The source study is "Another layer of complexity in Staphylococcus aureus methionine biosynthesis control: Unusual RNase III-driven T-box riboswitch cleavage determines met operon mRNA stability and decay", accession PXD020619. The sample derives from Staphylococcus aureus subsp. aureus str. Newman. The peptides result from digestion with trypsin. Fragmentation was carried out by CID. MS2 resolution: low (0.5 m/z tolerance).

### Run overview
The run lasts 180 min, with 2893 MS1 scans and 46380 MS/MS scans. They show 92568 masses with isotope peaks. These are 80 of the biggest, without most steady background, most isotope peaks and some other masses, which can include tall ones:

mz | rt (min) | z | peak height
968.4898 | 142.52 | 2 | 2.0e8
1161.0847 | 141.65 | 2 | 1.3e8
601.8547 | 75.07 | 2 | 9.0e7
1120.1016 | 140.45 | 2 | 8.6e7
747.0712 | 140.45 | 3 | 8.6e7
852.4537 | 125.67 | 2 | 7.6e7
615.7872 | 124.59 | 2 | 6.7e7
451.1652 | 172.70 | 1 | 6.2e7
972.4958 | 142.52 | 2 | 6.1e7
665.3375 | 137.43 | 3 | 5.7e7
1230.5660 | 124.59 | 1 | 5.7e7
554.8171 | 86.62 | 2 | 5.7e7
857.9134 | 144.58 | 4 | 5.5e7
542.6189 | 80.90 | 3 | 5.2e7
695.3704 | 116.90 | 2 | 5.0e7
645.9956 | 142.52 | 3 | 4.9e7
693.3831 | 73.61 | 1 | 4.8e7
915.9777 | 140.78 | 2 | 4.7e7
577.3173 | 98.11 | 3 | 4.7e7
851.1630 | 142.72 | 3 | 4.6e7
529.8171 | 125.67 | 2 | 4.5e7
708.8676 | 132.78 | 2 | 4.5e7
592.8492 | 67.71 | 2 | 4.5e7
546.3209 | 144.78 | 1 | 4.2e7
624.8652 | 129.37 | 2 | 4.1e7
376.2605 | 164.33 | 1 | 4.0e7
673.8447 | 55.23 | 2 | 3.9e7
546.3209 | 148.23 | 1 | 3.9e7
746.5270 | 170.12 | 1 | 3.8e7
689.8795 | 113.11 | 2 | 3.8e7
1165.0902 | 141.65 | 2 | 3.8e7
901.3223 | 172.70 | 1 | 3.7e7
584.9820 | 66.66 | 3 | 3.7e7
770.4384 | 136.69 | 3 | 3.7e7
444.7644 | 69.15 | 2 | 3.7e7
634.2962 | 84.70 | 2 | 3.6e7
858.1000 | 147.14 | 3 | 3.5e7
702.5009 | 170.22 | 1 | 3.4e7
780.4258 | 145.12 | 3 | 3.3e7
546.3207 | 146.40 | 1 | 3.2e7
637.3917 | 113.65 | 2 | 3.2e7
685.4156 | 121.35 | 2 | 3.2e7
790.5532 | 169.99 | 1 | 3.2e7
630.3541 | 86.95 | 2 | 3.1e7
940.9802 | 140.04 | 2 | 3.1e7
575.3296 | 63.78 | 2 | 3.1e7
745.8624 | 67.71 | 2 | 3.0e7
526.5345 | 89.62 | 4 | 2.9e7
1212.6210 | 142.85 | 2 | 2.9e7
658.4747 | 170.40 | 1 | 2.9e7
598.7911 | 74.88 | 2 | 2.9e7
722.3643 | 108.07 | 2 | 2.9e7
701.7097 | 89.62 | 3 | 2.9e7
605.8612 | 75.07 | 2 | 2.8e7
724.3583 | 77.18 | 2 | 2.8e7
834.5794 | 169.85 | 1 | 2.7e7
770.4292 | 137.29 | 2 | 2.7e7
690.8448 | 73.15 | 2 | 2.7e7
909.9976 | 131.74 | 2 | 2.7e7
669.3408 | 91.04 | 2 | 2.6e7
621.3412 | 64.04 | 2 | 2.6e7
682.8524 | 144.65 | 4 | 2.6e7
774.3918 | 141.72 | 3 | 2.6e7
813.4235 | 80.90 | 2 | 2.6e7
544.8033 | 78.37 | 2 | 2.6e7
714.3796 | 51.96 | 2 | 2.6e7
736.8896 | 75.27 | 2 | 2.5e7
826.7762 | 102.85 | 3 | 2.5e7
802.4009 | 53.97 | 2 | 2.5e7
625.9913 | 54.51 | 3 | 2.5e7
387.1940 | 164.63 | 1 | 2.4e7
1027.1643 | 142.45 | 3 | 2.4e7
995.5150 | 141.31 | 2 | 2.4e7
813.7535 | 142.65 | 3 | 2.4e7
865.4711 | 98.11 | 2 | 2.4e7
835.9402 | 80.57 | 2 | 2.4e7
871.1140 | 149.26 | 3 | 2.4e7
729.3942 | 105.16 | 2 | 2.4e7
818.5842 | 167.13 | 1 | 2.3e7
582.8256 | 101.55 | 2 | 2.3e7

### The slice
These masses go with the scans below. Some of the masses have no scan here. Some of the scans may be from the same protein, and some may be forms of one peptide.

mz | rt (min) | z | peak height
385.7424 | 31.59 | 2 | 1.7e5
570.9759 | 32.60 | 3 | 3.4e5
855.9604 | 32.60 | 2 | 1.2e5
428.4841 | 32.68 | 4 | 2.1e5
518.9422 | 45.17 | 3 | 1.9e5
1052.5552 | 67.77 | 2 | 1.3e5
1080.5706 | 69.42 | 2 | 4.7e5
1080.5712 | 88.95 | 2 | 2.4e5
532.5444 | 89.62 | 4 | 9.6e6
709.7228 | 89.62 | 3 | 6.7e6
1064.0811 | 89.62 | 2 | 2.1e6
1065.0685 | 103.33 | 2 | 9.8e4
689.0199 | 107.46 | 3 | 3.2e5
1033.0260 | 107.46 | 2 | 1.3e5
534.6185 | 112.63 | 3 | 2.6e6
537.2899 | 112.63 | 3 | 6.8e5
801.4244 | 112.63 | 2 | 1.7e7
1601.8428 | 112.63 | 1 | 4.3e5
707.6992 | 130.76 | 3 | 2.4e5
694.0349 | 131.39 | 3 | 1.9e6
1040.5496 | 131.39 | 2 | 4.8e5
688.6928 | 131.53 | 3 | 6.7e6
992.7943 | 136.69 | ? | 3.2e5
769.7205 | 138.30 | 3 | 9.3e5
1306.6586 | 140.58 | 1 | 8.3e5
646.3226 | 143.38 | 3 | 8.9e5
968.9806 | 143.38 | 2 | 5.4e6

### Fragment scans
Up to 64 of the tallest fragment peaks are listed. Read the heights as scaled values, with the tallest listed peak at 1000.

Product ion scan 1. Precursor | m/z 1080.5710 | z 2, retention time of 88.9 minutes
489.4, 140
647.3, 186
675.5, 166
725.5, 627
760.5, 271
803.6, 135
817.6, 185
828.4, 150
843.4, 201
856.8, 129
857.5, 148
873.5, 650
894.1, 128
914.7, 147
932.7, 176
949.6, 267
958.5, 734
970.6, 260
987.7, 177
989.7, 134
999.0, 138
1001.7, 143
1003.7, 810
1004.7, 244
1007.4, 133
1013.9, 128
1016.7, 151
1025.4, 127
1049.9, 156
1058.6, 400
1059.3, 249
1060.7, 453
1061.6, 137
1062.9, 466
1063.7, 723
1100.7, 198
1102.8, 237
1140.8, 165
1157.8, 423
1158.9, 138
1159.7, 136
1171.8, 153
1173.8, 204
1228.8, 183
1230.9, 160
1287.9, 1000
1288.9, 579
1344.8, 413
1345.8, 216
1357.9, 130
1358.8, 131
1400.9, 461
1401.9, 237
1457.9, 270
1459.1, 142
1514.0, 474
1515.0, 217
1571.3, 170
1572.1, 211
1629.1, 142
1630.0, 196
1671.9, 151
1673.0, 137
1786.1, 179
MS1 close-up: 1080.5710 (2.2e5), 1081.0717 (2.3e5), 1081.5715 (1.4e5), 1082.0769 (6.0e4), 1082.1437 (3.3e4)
Peak assignments: nothing assigned
Putative IDs: no reliable match

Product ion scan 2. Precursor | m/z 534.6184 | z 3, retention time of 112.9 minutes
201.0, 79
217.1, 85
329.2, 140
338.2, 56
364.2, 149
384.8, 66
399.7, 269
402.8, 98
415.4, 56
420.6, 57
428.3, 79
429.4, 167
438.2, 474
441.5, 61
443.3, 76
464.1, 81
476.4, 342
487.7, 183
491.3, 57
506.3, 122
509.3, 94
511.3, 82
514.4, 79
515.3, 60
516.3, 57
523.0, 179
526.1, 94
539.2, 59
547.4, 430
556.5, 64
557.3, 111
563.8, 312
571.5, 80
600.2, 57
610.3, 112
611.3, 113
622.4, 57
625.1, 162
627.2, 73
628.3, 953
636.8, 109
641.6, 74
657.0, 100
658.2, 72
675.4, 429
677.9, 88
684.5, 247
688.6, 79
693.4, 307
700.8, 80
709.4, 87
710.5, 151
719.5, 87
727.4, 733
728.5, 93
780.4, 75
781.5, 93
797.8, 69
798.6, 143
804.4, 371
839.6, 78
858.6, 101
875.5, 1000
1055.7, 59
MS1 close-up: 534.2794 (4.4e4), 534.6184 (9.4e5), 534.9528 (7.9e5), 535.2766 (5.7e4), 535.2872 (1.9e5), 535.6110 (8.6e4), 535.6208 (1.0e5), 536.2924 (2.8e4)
Peak assignments:
ion	m/z
y_4+	476.4
y_5+	547.4
y_6+	675.4
y_6++	338.2
y_7+	804.4
y_7++	402.8
y_8+	875.5
y_8++	438.2
y_9++	487.7
y_12++	636.8
y_13++	693.4
b_2+	217.1
b_4+	443.3
b_5+	557.3
b_6+	628.3
b_7+	727.4
b_7++	364.2
b_8+	798.6
b_8++	399.7
b_10+	1055.7
b_11++	563.8
b_13++	677.9
y_8-H2O++	429.4
y_10-H2O++	514.4
y_11-H2O++	571.5
y_13-H2O++	684.5
b_6-H2O+	610.3
b_6-NH3+	611.3
b_7-H2O+	709.4
b_8-H2O+	780.4
b_14-H2O++	719.5
Putative IDs:
1) TDLINAVAEQADLTK (confidence 99%)

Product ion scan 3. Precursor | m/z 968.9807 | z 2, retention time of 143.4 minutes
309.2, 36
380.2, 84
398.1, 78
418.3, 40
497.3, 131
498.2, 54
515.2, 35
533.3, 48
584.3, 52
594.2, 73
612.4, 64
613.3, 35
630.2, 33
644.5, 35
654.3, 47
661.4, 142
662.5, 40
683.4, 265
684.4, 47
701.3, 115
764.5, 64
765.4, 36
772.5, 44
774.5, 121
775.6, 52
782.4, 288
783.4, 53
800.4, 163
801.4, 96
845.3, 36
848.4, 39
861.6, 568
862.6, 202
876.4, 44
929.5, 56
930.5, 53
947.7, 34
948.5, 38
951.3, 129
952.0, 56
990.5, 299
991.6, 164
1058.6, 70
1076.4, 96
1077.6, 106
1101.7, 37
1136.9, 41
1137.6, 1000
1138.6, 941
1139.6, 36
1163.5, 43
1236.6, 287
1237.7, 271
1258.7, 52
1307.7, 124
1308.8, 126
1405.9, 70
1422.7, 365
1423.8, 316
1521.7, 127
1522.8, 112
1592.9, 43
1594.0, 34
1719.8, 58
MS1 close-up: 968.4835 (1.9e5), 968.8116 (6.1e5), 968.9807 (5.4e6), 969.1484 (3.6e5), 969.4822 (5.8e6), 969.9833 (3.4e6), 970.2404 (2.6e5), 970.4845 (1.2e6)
Peak assignments:
ion	m/z
y_4+	418.3
y_5+	533.3
y_6+	661.4
y_7+	774.5
y_8+	861.6
y_9+	990.5
y_10+	1137.6
y_11+	1236.6
y_12+	1307.7
y_12++	654.3
y_13+	1422.7
y_14+	1521.7
y_15+	1592.9
b_6+	515.2
b_7+	630.2
b_8+	701.3
b_9+	800.4
b_11+	1076.4
b_12+	1163.5
b_17+	1719.8
y_6-NH3+	644.5
b_5-H2O+	398.1
b_6-H2O+	497.3
b_7-H2O+	612.4
b_8-H2O+	683.4
b_9-H2O+	782.4
b_10-H2O+	929.5
b_11-H2O+	1058.6
b_13-H2O+	1258.7
a_9+	772.5
y_6+ isotope	662.5
b_8-H2O+ isotope	684.4
y_7+ isotope	775.6
b_9-H2O+ isotope	783.4
b_9+ isotope	801.4
y_8+ isotope	862.6
y_9+ isotope	991.6
y_11+ isotope	1237.7
y_12+ isotope	1308.8
y_13+ isotope	1423.8
y_14+ isotope	1522.8
y_15+ isotope	1594.0
Putative IDs:
1) EAGSAVDAVFESIQN[Deamidated]SLAK (confidence 90%)
2) EAGSAVDAVFESIQ[Deamidated]NSLAK (confidence 5%)

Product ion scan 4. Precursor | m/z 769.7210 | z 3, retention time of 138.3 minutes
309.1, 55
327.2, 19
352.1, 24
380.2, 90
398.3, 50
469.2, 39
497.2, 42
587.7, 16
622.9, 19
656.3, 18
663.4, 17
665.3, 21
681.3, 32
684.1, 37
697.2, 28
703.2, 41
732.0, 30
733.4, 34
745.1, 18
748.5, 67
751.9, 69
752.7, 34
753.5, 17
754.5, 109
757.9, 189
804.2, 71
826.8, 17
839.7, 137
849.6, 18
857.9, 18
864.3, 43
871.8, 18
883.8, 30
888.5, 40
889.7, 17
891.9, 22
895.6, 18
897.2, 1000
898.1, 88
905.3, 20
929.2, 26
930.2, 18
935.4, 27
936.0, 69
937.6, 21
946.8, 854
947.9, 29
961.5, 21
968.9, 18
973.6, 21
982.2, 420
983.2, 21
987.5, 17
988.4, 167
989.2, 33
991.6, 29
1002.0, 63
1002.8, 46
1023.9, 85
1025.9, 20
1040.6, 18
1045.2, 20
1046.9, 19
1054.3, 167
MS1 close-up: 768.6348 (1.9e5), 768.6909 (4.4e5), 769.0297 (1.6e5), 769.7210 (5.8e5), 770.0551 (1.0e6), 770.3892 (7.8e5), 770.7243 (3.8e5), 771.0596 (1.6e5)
Peak assignments:
ion	m/z
y_13++	754.5
y_14++	804.2
y_15++	839.7
y_16++	897.2
y_17++	946.8
y_18++	982.2
y_20++	1054.3
b_19++	988.4
Putative IDs:
1) EAGSAVDAVFE[Carbamidomethyl]SIQNSLAKGEK (confidence 55%)
2) EAGSAVDAVFESIQNSLAK[Carbamidomethyl]GEK (confidence 10%)

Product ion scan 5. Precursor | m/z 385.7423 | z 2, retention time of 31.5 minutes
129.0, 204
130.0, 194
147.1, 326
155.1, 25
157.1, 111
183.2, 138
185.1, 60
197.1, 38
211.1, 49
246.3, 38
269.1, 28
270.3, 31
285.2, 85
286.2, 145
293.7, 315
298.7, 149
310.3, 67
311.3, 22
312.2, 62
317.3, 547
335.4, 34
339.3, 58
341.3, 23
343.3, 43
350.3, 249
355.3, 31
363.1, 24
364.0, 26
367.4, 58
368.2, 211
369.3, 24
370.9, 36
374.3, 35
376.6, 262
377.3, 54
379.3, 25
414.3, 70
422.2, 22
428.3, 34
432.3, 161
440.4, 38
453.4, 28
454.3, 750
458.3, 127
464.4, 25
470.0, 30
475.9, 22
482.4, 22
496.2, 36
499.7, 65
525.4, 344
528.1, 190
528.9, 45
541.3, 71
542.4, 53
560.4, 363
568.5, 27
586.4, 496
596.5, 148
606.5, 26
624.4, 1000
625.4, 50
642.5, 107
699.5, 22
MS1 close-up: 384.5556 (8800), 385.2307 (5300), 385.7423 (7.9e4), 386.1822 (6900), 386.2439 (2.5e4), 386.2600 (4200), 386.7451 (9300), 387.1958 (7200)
Peak assignments: nothing assigned
Putative IDs: no peptide assigned

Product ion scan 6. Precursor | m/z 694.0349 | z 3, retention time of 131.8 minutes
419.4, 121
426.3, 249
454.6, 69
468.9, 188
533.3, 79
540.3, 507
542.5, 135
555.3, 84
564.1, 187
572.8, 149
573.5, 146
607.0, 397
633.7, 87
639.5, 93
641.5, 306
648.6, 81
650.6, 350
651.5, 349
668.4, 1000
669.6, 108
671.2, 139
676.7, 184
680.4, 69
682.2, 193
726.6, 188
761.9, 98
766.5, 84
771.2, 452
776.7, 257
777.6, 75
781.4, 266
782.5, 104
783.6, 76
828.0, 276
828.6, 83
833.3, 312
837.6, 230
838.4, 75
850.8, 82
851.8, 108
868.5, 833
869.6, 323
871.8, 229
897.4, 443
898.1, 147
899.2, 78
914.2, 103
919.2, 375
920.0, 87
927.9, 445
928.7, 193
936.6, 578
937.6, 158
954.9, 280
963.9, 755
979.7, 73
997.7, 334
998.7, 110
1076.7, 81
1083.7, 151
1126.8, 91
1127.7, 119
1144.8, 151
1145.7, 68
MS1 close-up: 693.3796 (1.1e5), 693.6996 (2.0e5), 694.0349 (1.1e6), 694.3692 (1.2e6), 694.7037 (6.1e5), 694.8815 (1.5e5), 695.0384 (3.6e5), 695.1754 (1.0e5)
Peak assignments:
ion	m/z
y_4+	426.3
y_5+	540.3
y_6+	668.4
y_7+	781.4
y_8+	868.5
y_9+	997.7
y_10+	1144.8
y_10++	572.8
b_8+	766.5
b_9+	837.6
b_9++	419.4
b_10+	936.6
b_10++	468.9
b_11+	1083.7
b_11++	542.5
b_12++	607.0
b_13++	650.6
b_15++	771.2
b_16++	828.0
b_18++	927.9
b_19++	963.9
y_9-H2O+	979.7
b_11-H2O++	533.3
b_13-H2O++	641.5
b_18-H2O++	919.2
y_6+ isotope	669.6
y_7+ isotope	782.5
b_9+ isotope	838.4
y_8+ isotope	869.6
b_10+ isotope	937.6
y_9+ isotope	998.7
y_10+ isotope	1145.7
Putative IDs:
1) K[Label:13C(6)15N(2)]EAGSAVDAVFESIQNSLAK[Label:13C(6)15N(2)] (confidence 99%)

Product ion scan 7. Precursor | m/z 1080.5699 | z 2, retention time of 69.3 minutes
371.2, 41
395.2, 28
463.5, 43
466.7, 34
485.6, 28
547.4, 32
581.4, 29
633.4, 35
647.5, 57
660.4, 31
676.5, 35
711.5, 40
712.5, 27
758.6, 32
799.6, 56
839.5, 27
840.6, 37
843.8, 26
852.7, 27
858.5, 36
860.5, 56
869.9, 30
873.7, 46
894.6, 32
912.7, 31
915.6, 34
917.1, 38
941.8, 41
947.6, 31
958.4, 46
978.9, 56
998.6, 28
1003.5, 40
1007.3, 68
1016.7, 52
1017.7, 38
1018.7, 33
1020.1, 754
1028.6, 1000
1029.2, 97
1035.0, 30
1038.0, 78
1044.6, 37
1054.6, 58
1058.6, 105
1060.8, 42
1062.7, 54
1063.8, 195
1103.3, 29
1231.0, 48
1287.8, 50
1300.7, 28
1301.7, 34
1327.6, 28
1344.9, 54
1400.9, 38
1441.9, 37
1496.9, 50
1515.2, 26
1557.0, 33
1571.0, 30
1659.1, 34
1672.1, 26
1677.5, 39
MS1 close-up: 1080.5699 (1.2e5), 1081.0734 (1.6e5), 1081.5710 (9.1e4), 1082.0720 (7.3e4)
Peak assignments: nothing assigned
Putative IDs: none found

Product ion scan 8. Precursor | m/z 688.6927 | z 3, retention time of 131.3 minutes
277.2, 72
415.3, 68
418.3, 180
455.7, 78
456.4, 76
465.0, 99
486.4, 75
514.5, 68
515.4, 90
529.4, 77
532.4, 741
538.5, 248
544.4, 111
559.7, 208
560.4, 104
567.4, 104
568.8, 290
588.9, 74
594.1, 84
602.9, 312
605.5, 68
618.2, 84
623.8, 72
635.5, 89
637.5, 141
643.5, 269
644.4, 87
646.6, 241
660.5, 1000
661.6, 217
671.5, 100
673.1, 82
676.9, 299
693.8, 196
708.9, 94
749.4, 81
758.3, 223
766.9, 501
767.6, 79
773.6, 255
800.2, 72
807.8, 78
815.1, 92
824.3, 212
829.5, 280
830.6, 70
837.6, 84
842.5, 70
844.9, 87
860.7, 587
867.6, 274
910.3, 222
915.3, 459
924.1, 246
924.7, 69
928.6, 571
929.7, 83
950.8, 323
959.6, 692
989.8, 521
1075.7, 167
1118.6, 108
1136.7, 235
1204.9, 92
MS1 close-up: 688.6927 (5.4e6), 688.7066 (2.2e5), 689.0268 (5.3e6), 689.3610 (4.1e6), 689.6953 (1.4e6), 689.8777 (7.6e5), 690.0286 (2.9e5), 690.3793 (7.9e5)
Peak assignments:
ion	m/z
y_4+	418.3
y_5+	532.4
y_6+	660.5
y_7+	773.6
y_8+	860.7
y_9+	989.8
y_10+	1136.7
y_10++	568.8
b_6+	544.4
b_7+	643.5
b_9+	829.5
b_9++	415.3
b_10+	928.6
b_10++	465.0
b_11+	1075.7
b_11++	538.5
b_12++	602.9
b_13++	646.6
b_15++	766.9
b_16++	824.3
b_17++	867.6
b_18++	924.1
b_19++	959.6
y_5-H2O+	514.5
y_5-NH3+	515.4
y_8-H2O+	842.5
b_11-H2O++	529.4
b_12-H2O++	594.1
b_13-H2O++	637.5
b_16-H2O++	815.1
b_18-H2O++	915.3
b_19-H2O++	950.8
b_7+ isotope	644.4
y_6+ isotope	661.6
b_9+ isotope	830.6
b_10+ isotope	929.7
Putative IDs:
1) KEAGSAVDAVFESIQNSLAK (confidence 99%)

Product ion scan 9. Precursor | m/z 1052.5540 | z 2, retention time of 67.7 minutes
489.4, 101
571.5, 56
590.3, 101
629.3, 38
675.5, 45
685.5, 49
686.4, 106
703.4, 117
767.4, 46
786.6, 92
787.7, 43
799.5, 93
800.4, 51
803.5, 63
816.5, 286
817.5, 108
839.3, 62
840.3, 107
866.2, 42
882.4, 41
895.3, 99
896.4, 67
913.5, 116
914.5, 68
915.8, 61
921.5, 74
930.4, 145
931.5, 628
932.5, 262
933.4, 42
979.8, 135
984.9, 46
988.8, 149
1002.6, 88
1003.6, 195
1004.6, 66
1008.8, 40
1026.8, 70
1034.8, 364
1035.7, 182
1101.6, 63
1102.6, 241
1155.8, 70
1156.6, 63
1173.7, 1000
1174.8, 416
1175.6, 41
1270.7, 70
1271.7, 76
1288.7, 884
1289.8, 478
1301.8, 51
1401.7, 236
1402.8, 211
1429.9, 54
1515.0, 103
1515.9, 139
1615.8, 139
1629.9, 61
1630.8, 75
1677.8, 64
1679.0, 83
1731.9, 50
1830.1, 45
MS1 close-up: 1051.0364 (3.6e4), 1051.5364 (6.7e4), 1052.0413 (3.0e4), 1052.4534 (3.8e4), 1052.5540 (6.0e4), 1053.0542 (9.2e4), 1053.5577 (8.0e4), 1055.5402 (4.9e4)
Peak assignments:
ion	m/z
y_4+	489.4
y_6+	675.5
y_7+	803.5
y_9+	1003.6
y_10+	1102.6
y_11+	1173.7
y_12+	1288.7
y_14+	1515.0
y_15+	1629.9
y_16++	866.2
y_17++	930.4
b_5+	590.3
b_6+	703.4
b_7+	816.5
b_8+	931.5
b_9+	1002.6
b_10+	1101.6
b_12+	1301.8
b_13+	1429.9
b_15+	1615.8
b_17+	1830.1
b_18++	979.8
y_7-NH3+	786.6
y_12-H2O+	1270.7
y_12-NH3+	1271.7
b_6-H2O+	685.5
b_6-NH3+	686.4
b_7-NH3+	799.5
b_8-H2O+	913.5
y_13+ or a_13+	1401.7
y_7-NH3+ isotope	787.7
b_7-NH3+ isotope	800.4
b_7+ isotope	817.5
y_9+ isotope	1004.6
y_11+ isotope	1174.8
y_12+ isotope	1289.8
y_15+ isotope	1630.8
Putative IDs:
1) MNKTDLIN[Deamidated]AVAEQADLTKK (confidence 99%)

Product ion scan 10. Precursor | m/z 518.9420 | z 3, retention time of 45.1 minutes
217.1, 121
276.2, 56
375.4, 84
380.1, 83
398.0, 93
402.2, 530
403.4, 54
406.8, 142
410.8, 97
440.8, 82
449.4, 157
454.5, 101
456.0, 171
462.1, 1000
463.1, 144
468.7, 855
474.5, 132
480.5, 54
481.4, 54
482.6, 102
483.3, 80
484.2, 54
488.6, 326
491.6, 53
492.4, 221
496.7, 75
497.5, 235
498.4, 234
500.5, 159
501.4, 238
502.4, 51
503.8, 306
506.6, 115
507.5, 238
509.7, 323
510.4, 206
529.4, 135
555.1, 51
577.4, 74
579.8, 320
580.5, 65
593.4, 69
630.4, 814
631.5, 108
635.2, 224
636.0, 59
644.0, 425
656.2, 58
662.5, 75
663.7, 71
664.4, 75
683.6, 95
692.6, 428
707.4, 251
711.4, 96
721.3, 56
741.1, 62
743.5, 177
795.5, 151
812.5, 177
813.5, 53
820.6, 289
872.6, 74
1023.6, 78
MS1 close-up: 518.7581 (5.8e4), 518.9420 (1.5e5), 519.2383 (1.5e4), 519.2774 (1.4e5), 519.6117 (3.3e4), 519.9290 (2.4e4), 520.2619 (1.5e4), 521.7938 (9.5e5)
Peak assignments:
ion	m/z
y_4+	402.2
y_6+	630.4
y_7+	743.5
y_8+	872.6
y_10++	529.4
y_11++	579.8
y_12++	644.0
y_13++	692.6
y_13+++	462.1
b_7+	812.5
b_7++	406.8
b_10++	577.4
b_3-NH3+	380.1
b_7-H2O++	398.0
b_8-H2O++	454.5
y_13-H2O++ or b_6+	683.6
y_4+ isotope	403.4
y_6+ isotope	631.5
b_7+ isotope	813.5
Putative IDs:
1) [Carbamidomethyl]-NPQTGKEIDIPASK (confidence 65%)

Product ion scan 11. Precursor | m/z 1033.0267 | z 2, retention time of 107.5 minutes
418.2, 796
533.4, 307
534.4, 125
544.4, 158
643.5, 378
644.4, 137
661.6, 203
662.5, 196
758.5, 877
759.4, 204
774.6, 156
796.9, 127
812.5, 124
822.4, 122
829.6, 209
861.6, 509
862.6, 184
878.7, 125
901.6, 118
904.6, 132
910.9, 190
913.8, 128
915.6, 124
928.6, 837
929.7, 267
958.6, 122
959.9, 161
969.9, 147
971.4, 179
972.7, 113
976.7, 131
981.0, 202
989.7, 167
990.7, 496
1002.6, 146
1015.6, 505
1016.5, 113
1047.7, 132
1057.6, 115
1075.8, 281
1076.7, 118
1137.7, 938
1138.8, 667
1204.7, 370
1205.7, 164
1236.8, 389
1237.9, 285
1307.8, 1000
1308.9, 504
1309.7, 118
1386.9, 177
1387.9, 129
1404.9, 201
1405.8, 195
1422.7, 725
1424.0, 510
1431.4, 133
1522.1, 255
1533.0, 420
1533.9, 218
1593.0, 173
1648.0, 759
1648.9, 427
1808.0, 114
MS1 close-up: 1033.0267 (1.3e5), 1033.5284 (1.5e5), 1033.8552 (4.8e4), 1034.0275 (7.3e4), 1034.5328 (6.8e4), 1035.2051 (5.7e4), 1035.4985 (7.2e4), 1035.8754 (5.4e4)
Relative to scan 8, this peptide measures about 0.98 Da heavier. The peaks in common include scan 8's b_6+, b_7+, b_9+, b_10+, b_11+ and y_4+.
Peak assignments:
ion	m/z
y_4+	418.2
y_5+	533.4
y_6+	661.6
y_7+	774.6
y_8+	861.6
y_9+	990.7
y_10+	1137.7
y_11+	1236.8
y_12+	1307.8
y_13+	1422.7
y_14+	1522.1
y_15+	1593.0
y_18+	1808.0
y_18++	904.6
b_6+	544.4
b_7+	643.5
b_8+	758.5
b_9+	829.6
b_10+	928.6
b_11+	1075.8
b_12+	1204.7
b_14+	1404.9
b_15+	1533.0
b_16+	1648.0
y_9-H2O+	972.7
b_9-NH3+	812.5
b_11-H2O+	1057.6
b_14-H2O+	1386.9
a_11+	1047.7
y_5+ isotope	534.4
b_7+ isotope	644.4
b_8+ isotope	759.4
y_8+ isotope	862.6
b_10+ isotope	929.7
b_11+ isotope	1076.7
y_10+ isotope	1138.8
b_12+ isotope	1205.7
y_11+ isotope	1237.9
y_12+ isotope	1308.9
b_14+ isotope	1405.8
b_15+ isotope	1533.9
b_16+ isotope	1648.9
Putative IDs:
1) KEAGSAVDAVFESIQN[Deamidated]SLAK (confidence 95%)

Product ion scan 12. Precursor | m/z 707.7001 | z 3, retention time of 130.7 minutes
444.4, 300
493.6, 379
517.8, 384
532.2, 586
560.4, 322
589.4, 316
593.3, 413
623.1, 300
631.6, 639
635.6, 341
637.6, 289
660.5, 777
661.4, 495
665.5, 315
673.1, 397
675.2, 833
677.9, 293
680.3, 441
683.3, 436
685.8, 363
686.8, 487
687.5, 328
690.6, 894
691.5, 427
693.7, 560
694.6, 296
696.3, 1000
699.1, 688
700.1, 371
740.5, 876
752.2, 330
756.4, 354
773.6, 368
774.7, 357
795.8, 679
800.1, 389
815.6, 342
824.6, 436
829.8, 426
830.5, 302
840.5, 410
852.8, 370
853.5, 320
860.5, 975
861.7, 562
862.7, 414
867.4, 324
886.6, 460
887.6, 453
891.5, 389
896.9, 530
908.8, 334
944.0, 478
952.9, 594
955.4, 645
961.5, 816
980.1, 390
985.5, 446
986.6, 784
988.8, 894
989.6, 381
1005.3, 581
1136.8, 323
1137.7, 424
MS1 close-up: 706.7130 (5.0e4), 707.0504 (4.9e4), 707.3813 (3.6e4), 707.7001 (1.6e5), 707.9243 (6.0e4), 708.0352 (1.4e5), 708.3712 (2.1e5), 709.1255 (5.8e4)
Peak assignments:
ion	m/z
y_5+	532.2
y_6+	660.5
y_7+	773.6
y_8+	860.5
b_10+	985.5
b_12++	631.6
y_8+ isotope	861.7
Putative IDs:
1) [Carbamidomethyl]-KEAGSAVDAVFESIQNSLAK (confidence 35%)
2) K[Carbamidomethyl]EAGSAVDAVFESIQNSLAK (confidence 20%)
3) KE[Carbamidomethyl]AGSAVDAVFESIQNSLAK (confidence 10%)
4) KEAGSAVD[Carbamidomethyl]AVFESIQNSLAK (confidence 10%)

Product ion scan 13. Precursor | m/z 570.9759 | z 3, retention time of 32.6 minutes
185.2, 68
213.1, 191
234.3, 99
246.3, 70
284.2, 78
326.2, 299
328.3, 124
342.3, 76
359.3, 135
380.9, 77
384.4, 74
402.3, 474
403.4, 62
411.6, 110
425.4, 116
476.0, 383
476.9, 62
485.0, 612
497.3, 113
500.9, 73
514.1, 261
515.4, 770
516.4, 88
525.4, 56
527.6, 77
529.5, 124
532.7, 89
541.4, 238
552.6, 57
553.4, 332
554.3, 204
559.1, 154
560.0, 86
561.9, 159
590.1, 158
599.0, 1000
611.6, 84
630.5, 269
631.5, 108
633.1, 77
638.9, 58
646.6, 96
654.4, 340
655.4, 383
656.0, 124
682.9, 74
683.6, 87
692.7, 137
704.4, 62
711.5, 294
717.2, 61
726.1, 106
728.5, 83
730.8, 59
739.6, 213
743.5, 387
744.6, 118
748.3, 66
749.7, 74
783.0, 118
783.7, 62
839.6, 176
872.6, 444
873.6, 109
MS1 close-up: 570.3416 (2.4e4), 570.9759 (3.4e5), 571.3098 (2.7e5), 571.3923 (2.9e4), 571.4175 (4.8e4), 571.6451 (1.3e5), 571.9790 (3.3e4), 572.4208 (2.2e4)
Peak assignments:
ion	m/z
y_2+	234.3
y_4+	402.3
y_5+	515.4
y_6+	630.5
y_7+	743.5
y_8+	872.6
y_9++	500.9
y_10++	529.5
y_13++	692.7
y_14++	749.7
b_3+	328.3
b_4+	425.4
b_4++	213.1
b_5+	553.4
b_6+	654.4
b_7+	711.5
b_8+	839.6
b_9++	485.0
b_10++	541.4
b_11++	599.0
b_12++	655.4
b_14++	739.6
b_15++	783.0
y_4-H2O+	384.4
b_9-H2O++	476.0
b_12-H2O++	646.6
y_4+ isotope	403.4
y_5+ isotope	516.4
y_6+ isotope	631.5
y_7+ isotope	744.6
y_8+ isotope	873.6
Putative IDs:
1) GRNPQTGKEIDIPASK (confidence 99%)

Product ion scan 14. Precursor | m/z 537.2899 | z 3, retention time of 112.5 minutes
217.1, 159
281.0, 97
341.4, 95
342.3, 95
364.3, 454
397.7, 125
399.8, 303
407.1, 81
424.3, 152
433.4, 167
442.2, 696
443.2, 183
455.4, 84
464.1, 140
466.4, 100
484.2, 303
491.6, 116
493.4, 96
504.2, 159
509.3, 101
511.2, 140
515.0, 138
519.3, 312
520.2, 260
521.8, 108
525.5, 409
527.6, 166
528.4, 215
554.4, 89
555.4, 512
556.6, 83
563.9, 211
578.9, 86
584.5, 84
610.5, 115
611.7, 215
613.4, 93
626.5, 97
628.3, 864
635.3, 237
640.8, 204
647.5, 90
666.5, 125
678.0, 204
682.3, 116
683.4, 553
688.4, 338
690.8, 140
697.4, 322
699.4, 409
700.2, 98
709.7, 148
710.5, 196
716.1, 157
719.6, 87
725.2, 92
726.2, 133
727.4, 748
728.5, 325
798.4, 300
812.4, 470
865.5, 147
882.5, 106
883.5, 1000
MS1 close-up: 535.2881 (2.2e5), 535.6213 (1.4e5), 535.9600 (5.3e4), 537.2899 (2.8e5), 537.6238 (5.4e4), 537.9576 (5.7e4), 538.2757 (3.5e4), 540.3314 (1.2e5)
Relative to scan 2, the neutral mass is about 8.01 Da heavier. The peaks in common include scan 2's b_2+, b_6+, b_7+, b_7++, b_8+, b_8++, b_11++ and b_13++. Moved by the same mass, divided by the ion's charge: that scan's y_4+ to 484.2, y_5+ to 555.4, y_6+ to 683.4, y_6++ to 342.3, y_7+ to 812.4.
Peak assignments:
ion	m/z
y_4+	484.2
y_5+	555.4
y_6+	683.4
y_6++	342.3
y_7+	812.4
y_8+	883.5
y_8++	442.2
y_10++	527.6
y_11++	584.5
y_12++	640.8
y_13++	697.4
b_2+	217.1
b_6+	628.3
b_7+	727.4
b_7++	364.3
b_8+	798.4
b_8++	399.8
b_10++	528.4
b_11++	563.9
b_13++	678.0
b_9-H2O++	455.4
b_10-H2O++	519.3
y_5+ isotope	556.6
Putative IDs:
1) TDLINAVAEQADLTK[Label:13C(6)15N(2)] (confidence 99%)

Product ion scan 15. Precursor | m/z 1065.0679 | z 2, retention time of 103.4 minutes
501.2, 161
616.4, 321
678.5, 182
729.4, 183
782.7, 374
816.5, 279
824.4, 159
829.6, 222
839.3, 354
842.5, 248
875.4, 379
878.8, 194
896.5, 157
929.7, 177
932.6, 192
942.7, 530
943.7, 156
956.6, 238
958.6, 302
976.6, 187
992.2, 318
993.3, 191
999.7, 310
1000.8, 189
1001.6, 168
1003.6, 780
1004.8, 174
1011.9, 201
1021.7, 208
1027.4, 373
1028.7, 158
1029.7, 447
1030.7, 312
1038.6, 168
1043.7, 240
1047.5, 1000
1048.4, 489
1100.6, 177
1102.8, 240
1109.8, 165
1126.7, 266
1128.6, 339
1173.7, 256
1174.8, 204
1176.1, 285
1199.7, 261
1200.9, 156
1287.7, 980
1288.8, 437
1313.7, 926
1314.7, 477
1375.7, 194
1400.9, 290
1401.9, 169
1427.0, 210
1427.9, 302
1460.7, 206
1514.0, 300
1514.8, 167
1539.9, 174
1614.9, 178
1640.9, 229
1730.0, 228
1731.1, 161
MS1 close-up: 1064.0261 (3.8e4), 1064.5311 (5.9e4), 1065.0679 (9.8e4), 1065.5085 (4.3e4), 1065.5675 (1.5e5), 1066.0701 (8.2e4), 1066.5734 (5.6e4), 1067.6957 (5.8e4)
Peak assignments:
ion	m/z
y_8+	932.6
y_9+	1003.6
y_10+	1102.8
y_11+	1173.7
y_12+	1287.7
y_13+	1400.9
y_14+	1514.0
y_16+	1730.0
y_17++	929.7
b_4+	501.2
b_5+	616.4
b_6+	729.4
b_7+	842.5
b_8+	956.6
b_10+	1126.7
b_15+	1640.9
b_18++	992.2
b_7-H2O+	824.4
b_10-NH3+	1109.8
y_9+ isotope	1004.8
y_11+ isotope	1174.8
y_12+ isotope	1288.8
y_13+ isotope	1401.9
y_14+ isotope	1514.8
y_16+ isotope	1731.1
Putative IDs:
1) [Delta:H(2)C(2)]-MNKTDLINAVAEQADLTKK (confidence 30%)

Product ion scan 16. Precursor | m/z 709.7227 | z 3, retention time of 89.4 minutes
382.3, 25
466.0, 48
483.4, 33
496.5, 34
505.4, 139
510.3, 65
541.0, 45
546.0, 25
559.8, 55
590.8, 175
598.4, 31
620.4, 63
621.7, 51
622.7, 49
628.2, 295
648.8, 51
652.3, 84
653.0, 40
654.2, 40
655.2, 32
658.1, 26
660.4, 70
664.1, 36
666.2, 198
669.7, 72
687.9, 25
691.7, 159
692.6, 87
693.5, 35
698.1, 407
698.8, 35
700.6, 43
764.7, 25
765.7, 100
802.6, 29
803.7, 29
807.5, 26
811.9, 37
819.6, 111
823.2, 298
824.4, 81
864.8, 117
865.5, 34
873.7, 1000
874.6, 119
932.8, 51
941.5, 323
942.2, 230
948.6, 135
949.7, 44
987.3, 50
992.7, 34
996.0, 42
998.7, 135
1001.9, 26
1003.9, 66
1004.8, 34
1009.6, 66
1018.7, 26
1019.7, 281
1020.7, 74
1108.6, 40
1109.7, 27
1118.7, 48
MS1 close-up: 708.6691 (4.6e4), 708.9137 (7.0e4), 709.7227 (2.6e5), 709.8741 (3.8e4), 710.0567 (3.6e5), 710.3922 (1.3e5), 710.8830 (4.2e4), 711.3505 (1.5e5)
Peak assignments:
ion	m/z
y_4+	505.4
y_5+	620.4
y_6+	691.7
y_7+	819.6
y_8+	948.6
y_9+	1019.7
y_9++	510.3
y_10+	1118.7
y_12++	652.3
y_14++	765.7
y_15++	823.2
y_16++	873.7
y_17++	941.5
y_17+++	628.2
y_18++	998.7
y_18+++	666.2
b_3+	382.3
b_4+	483.4
b_5+	598.4
b_9+	1009.6
b_10+	1108.6
y_7-NH3+	802.6
y_16-H2O++	864.8
b_7-NH3+	807.5
y_6+ isotope	692.6
y_8+ isotope	949.7
y_9+ isotope	1020.7
b_10+ isotope	1109.7
Putative IDs:
1) MNK[Label:13C(6)15N(2)]TDLINAVAEQADLTK[Label:13C(6)15N(2)]K[Label:13C(6)15N(2)] (confidence 99%)

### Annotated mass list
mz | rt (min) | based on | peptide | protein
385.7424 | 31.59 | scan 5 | unassigned | -
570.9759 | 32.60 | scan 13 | GRNPQTGKEIDIPASK | hup
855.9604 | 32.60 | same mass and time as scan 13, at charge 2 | GRNPQTGKEIDIPASK | hup
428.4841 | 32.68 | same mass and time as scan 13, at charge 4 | GRNPQTGKEIDIPASK | hup
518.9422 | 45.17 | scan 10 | [Carbamidomethyl]-NPQTGKEIDIPASK (uncertain) | hup, if the peptide is right
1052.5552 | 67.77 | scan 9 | MNKTDLIN[Deamidated]AVAEQADLTKK | hup
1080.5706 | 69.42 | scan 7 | unassigned | -
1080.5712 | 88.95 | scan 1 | unassigned | -
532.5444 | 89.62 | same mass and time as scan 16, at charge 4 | MNK[Label:13C(6)15N(2)]TDLINAVAEQADLTK[Label:13C(6)15N(2)]K[Label:13C(6)15N(2)] | hup
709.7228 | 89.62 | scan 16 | MNK[Label:13C(6)15N(2)]TDLINAVAEQADLTK[Label:13C(6)15N(2)]K[Label:13C(6)15N(2)] | hup
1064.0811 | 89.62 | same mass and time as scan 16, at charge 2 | MNK[Label:13C(6)15N(2)]TDLINAVAEQADLTK[Label:13C(6)15N(2)]K[Label:13C(6)15N(2)] | hup
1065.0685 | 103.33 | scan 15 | [Delta:H(2)C(2)]-MNKTDLINAVAEQADLTKK (only a guess) | hup, if the peptide is right
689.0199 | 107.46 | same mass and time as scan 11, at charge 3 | KEAGSAVDAVFESIQN[Deamidated]SLAK | hup
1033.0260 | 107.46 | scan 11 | KEAGSAVDAVFESIQN[Deamidated]SLAK | hup
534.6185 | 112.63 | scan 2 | TDLINAVAEQADLTK | hup
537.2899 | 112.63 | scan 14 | TDLINAVAEQADLTK[Label:13C(6)15N(2)] | hup
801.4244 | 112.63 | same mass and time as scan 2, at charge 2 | TDLINAVAEQADLTK | hup
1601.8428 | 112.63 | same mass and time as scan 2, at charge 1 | TDLINAVAEQADLTK | hup
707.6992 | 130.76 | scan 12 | [Carbamidomethyl]-KEAGSAVDAVFESIQNSLAK (only a guess) | hup, if the peptide is right
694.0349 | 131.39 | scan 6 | K[Label:13C(6)15N(2)]EAGSAVDAVFESIQNSLAK[Label:13C(6)15N(2)] | hup
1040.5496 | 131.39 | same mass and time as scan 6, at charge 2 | K[Label:13C(6)15N(2)]EAGSAVDAVFESIQNSLAK[Label:13C(6)15N(2)] | hup
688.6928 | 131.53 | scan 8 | KEAGSAVDAVFESIQNSLAK | hup
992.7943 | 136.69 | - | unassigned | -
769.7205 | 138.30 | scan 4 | EAGSAVDAVFE[Carbamidomethyl]SIQNSLAKGEK (uncertain) | hup, if the peptide is right
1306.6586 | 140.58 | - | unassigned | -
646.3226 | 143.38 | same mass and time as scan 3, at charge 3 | EAGSAVDAVFESIQN[Deamidated]SLAK (site uncertain) | hup
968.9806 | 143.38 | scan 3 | EAGSAVDAVFESIQN[Deamidated]SLAK (site uncertain) | hup

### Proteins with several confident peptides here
- Scans 2, 3, 6, 8, 9, 11, 13, 14 and 16: 5 peptides of DNA-binding protein HU (hup, Q99U17). These scans cover residues 1-38 and 60-75 of its 90 residues. Scans 4, 10, 12 and 15 may belong here too.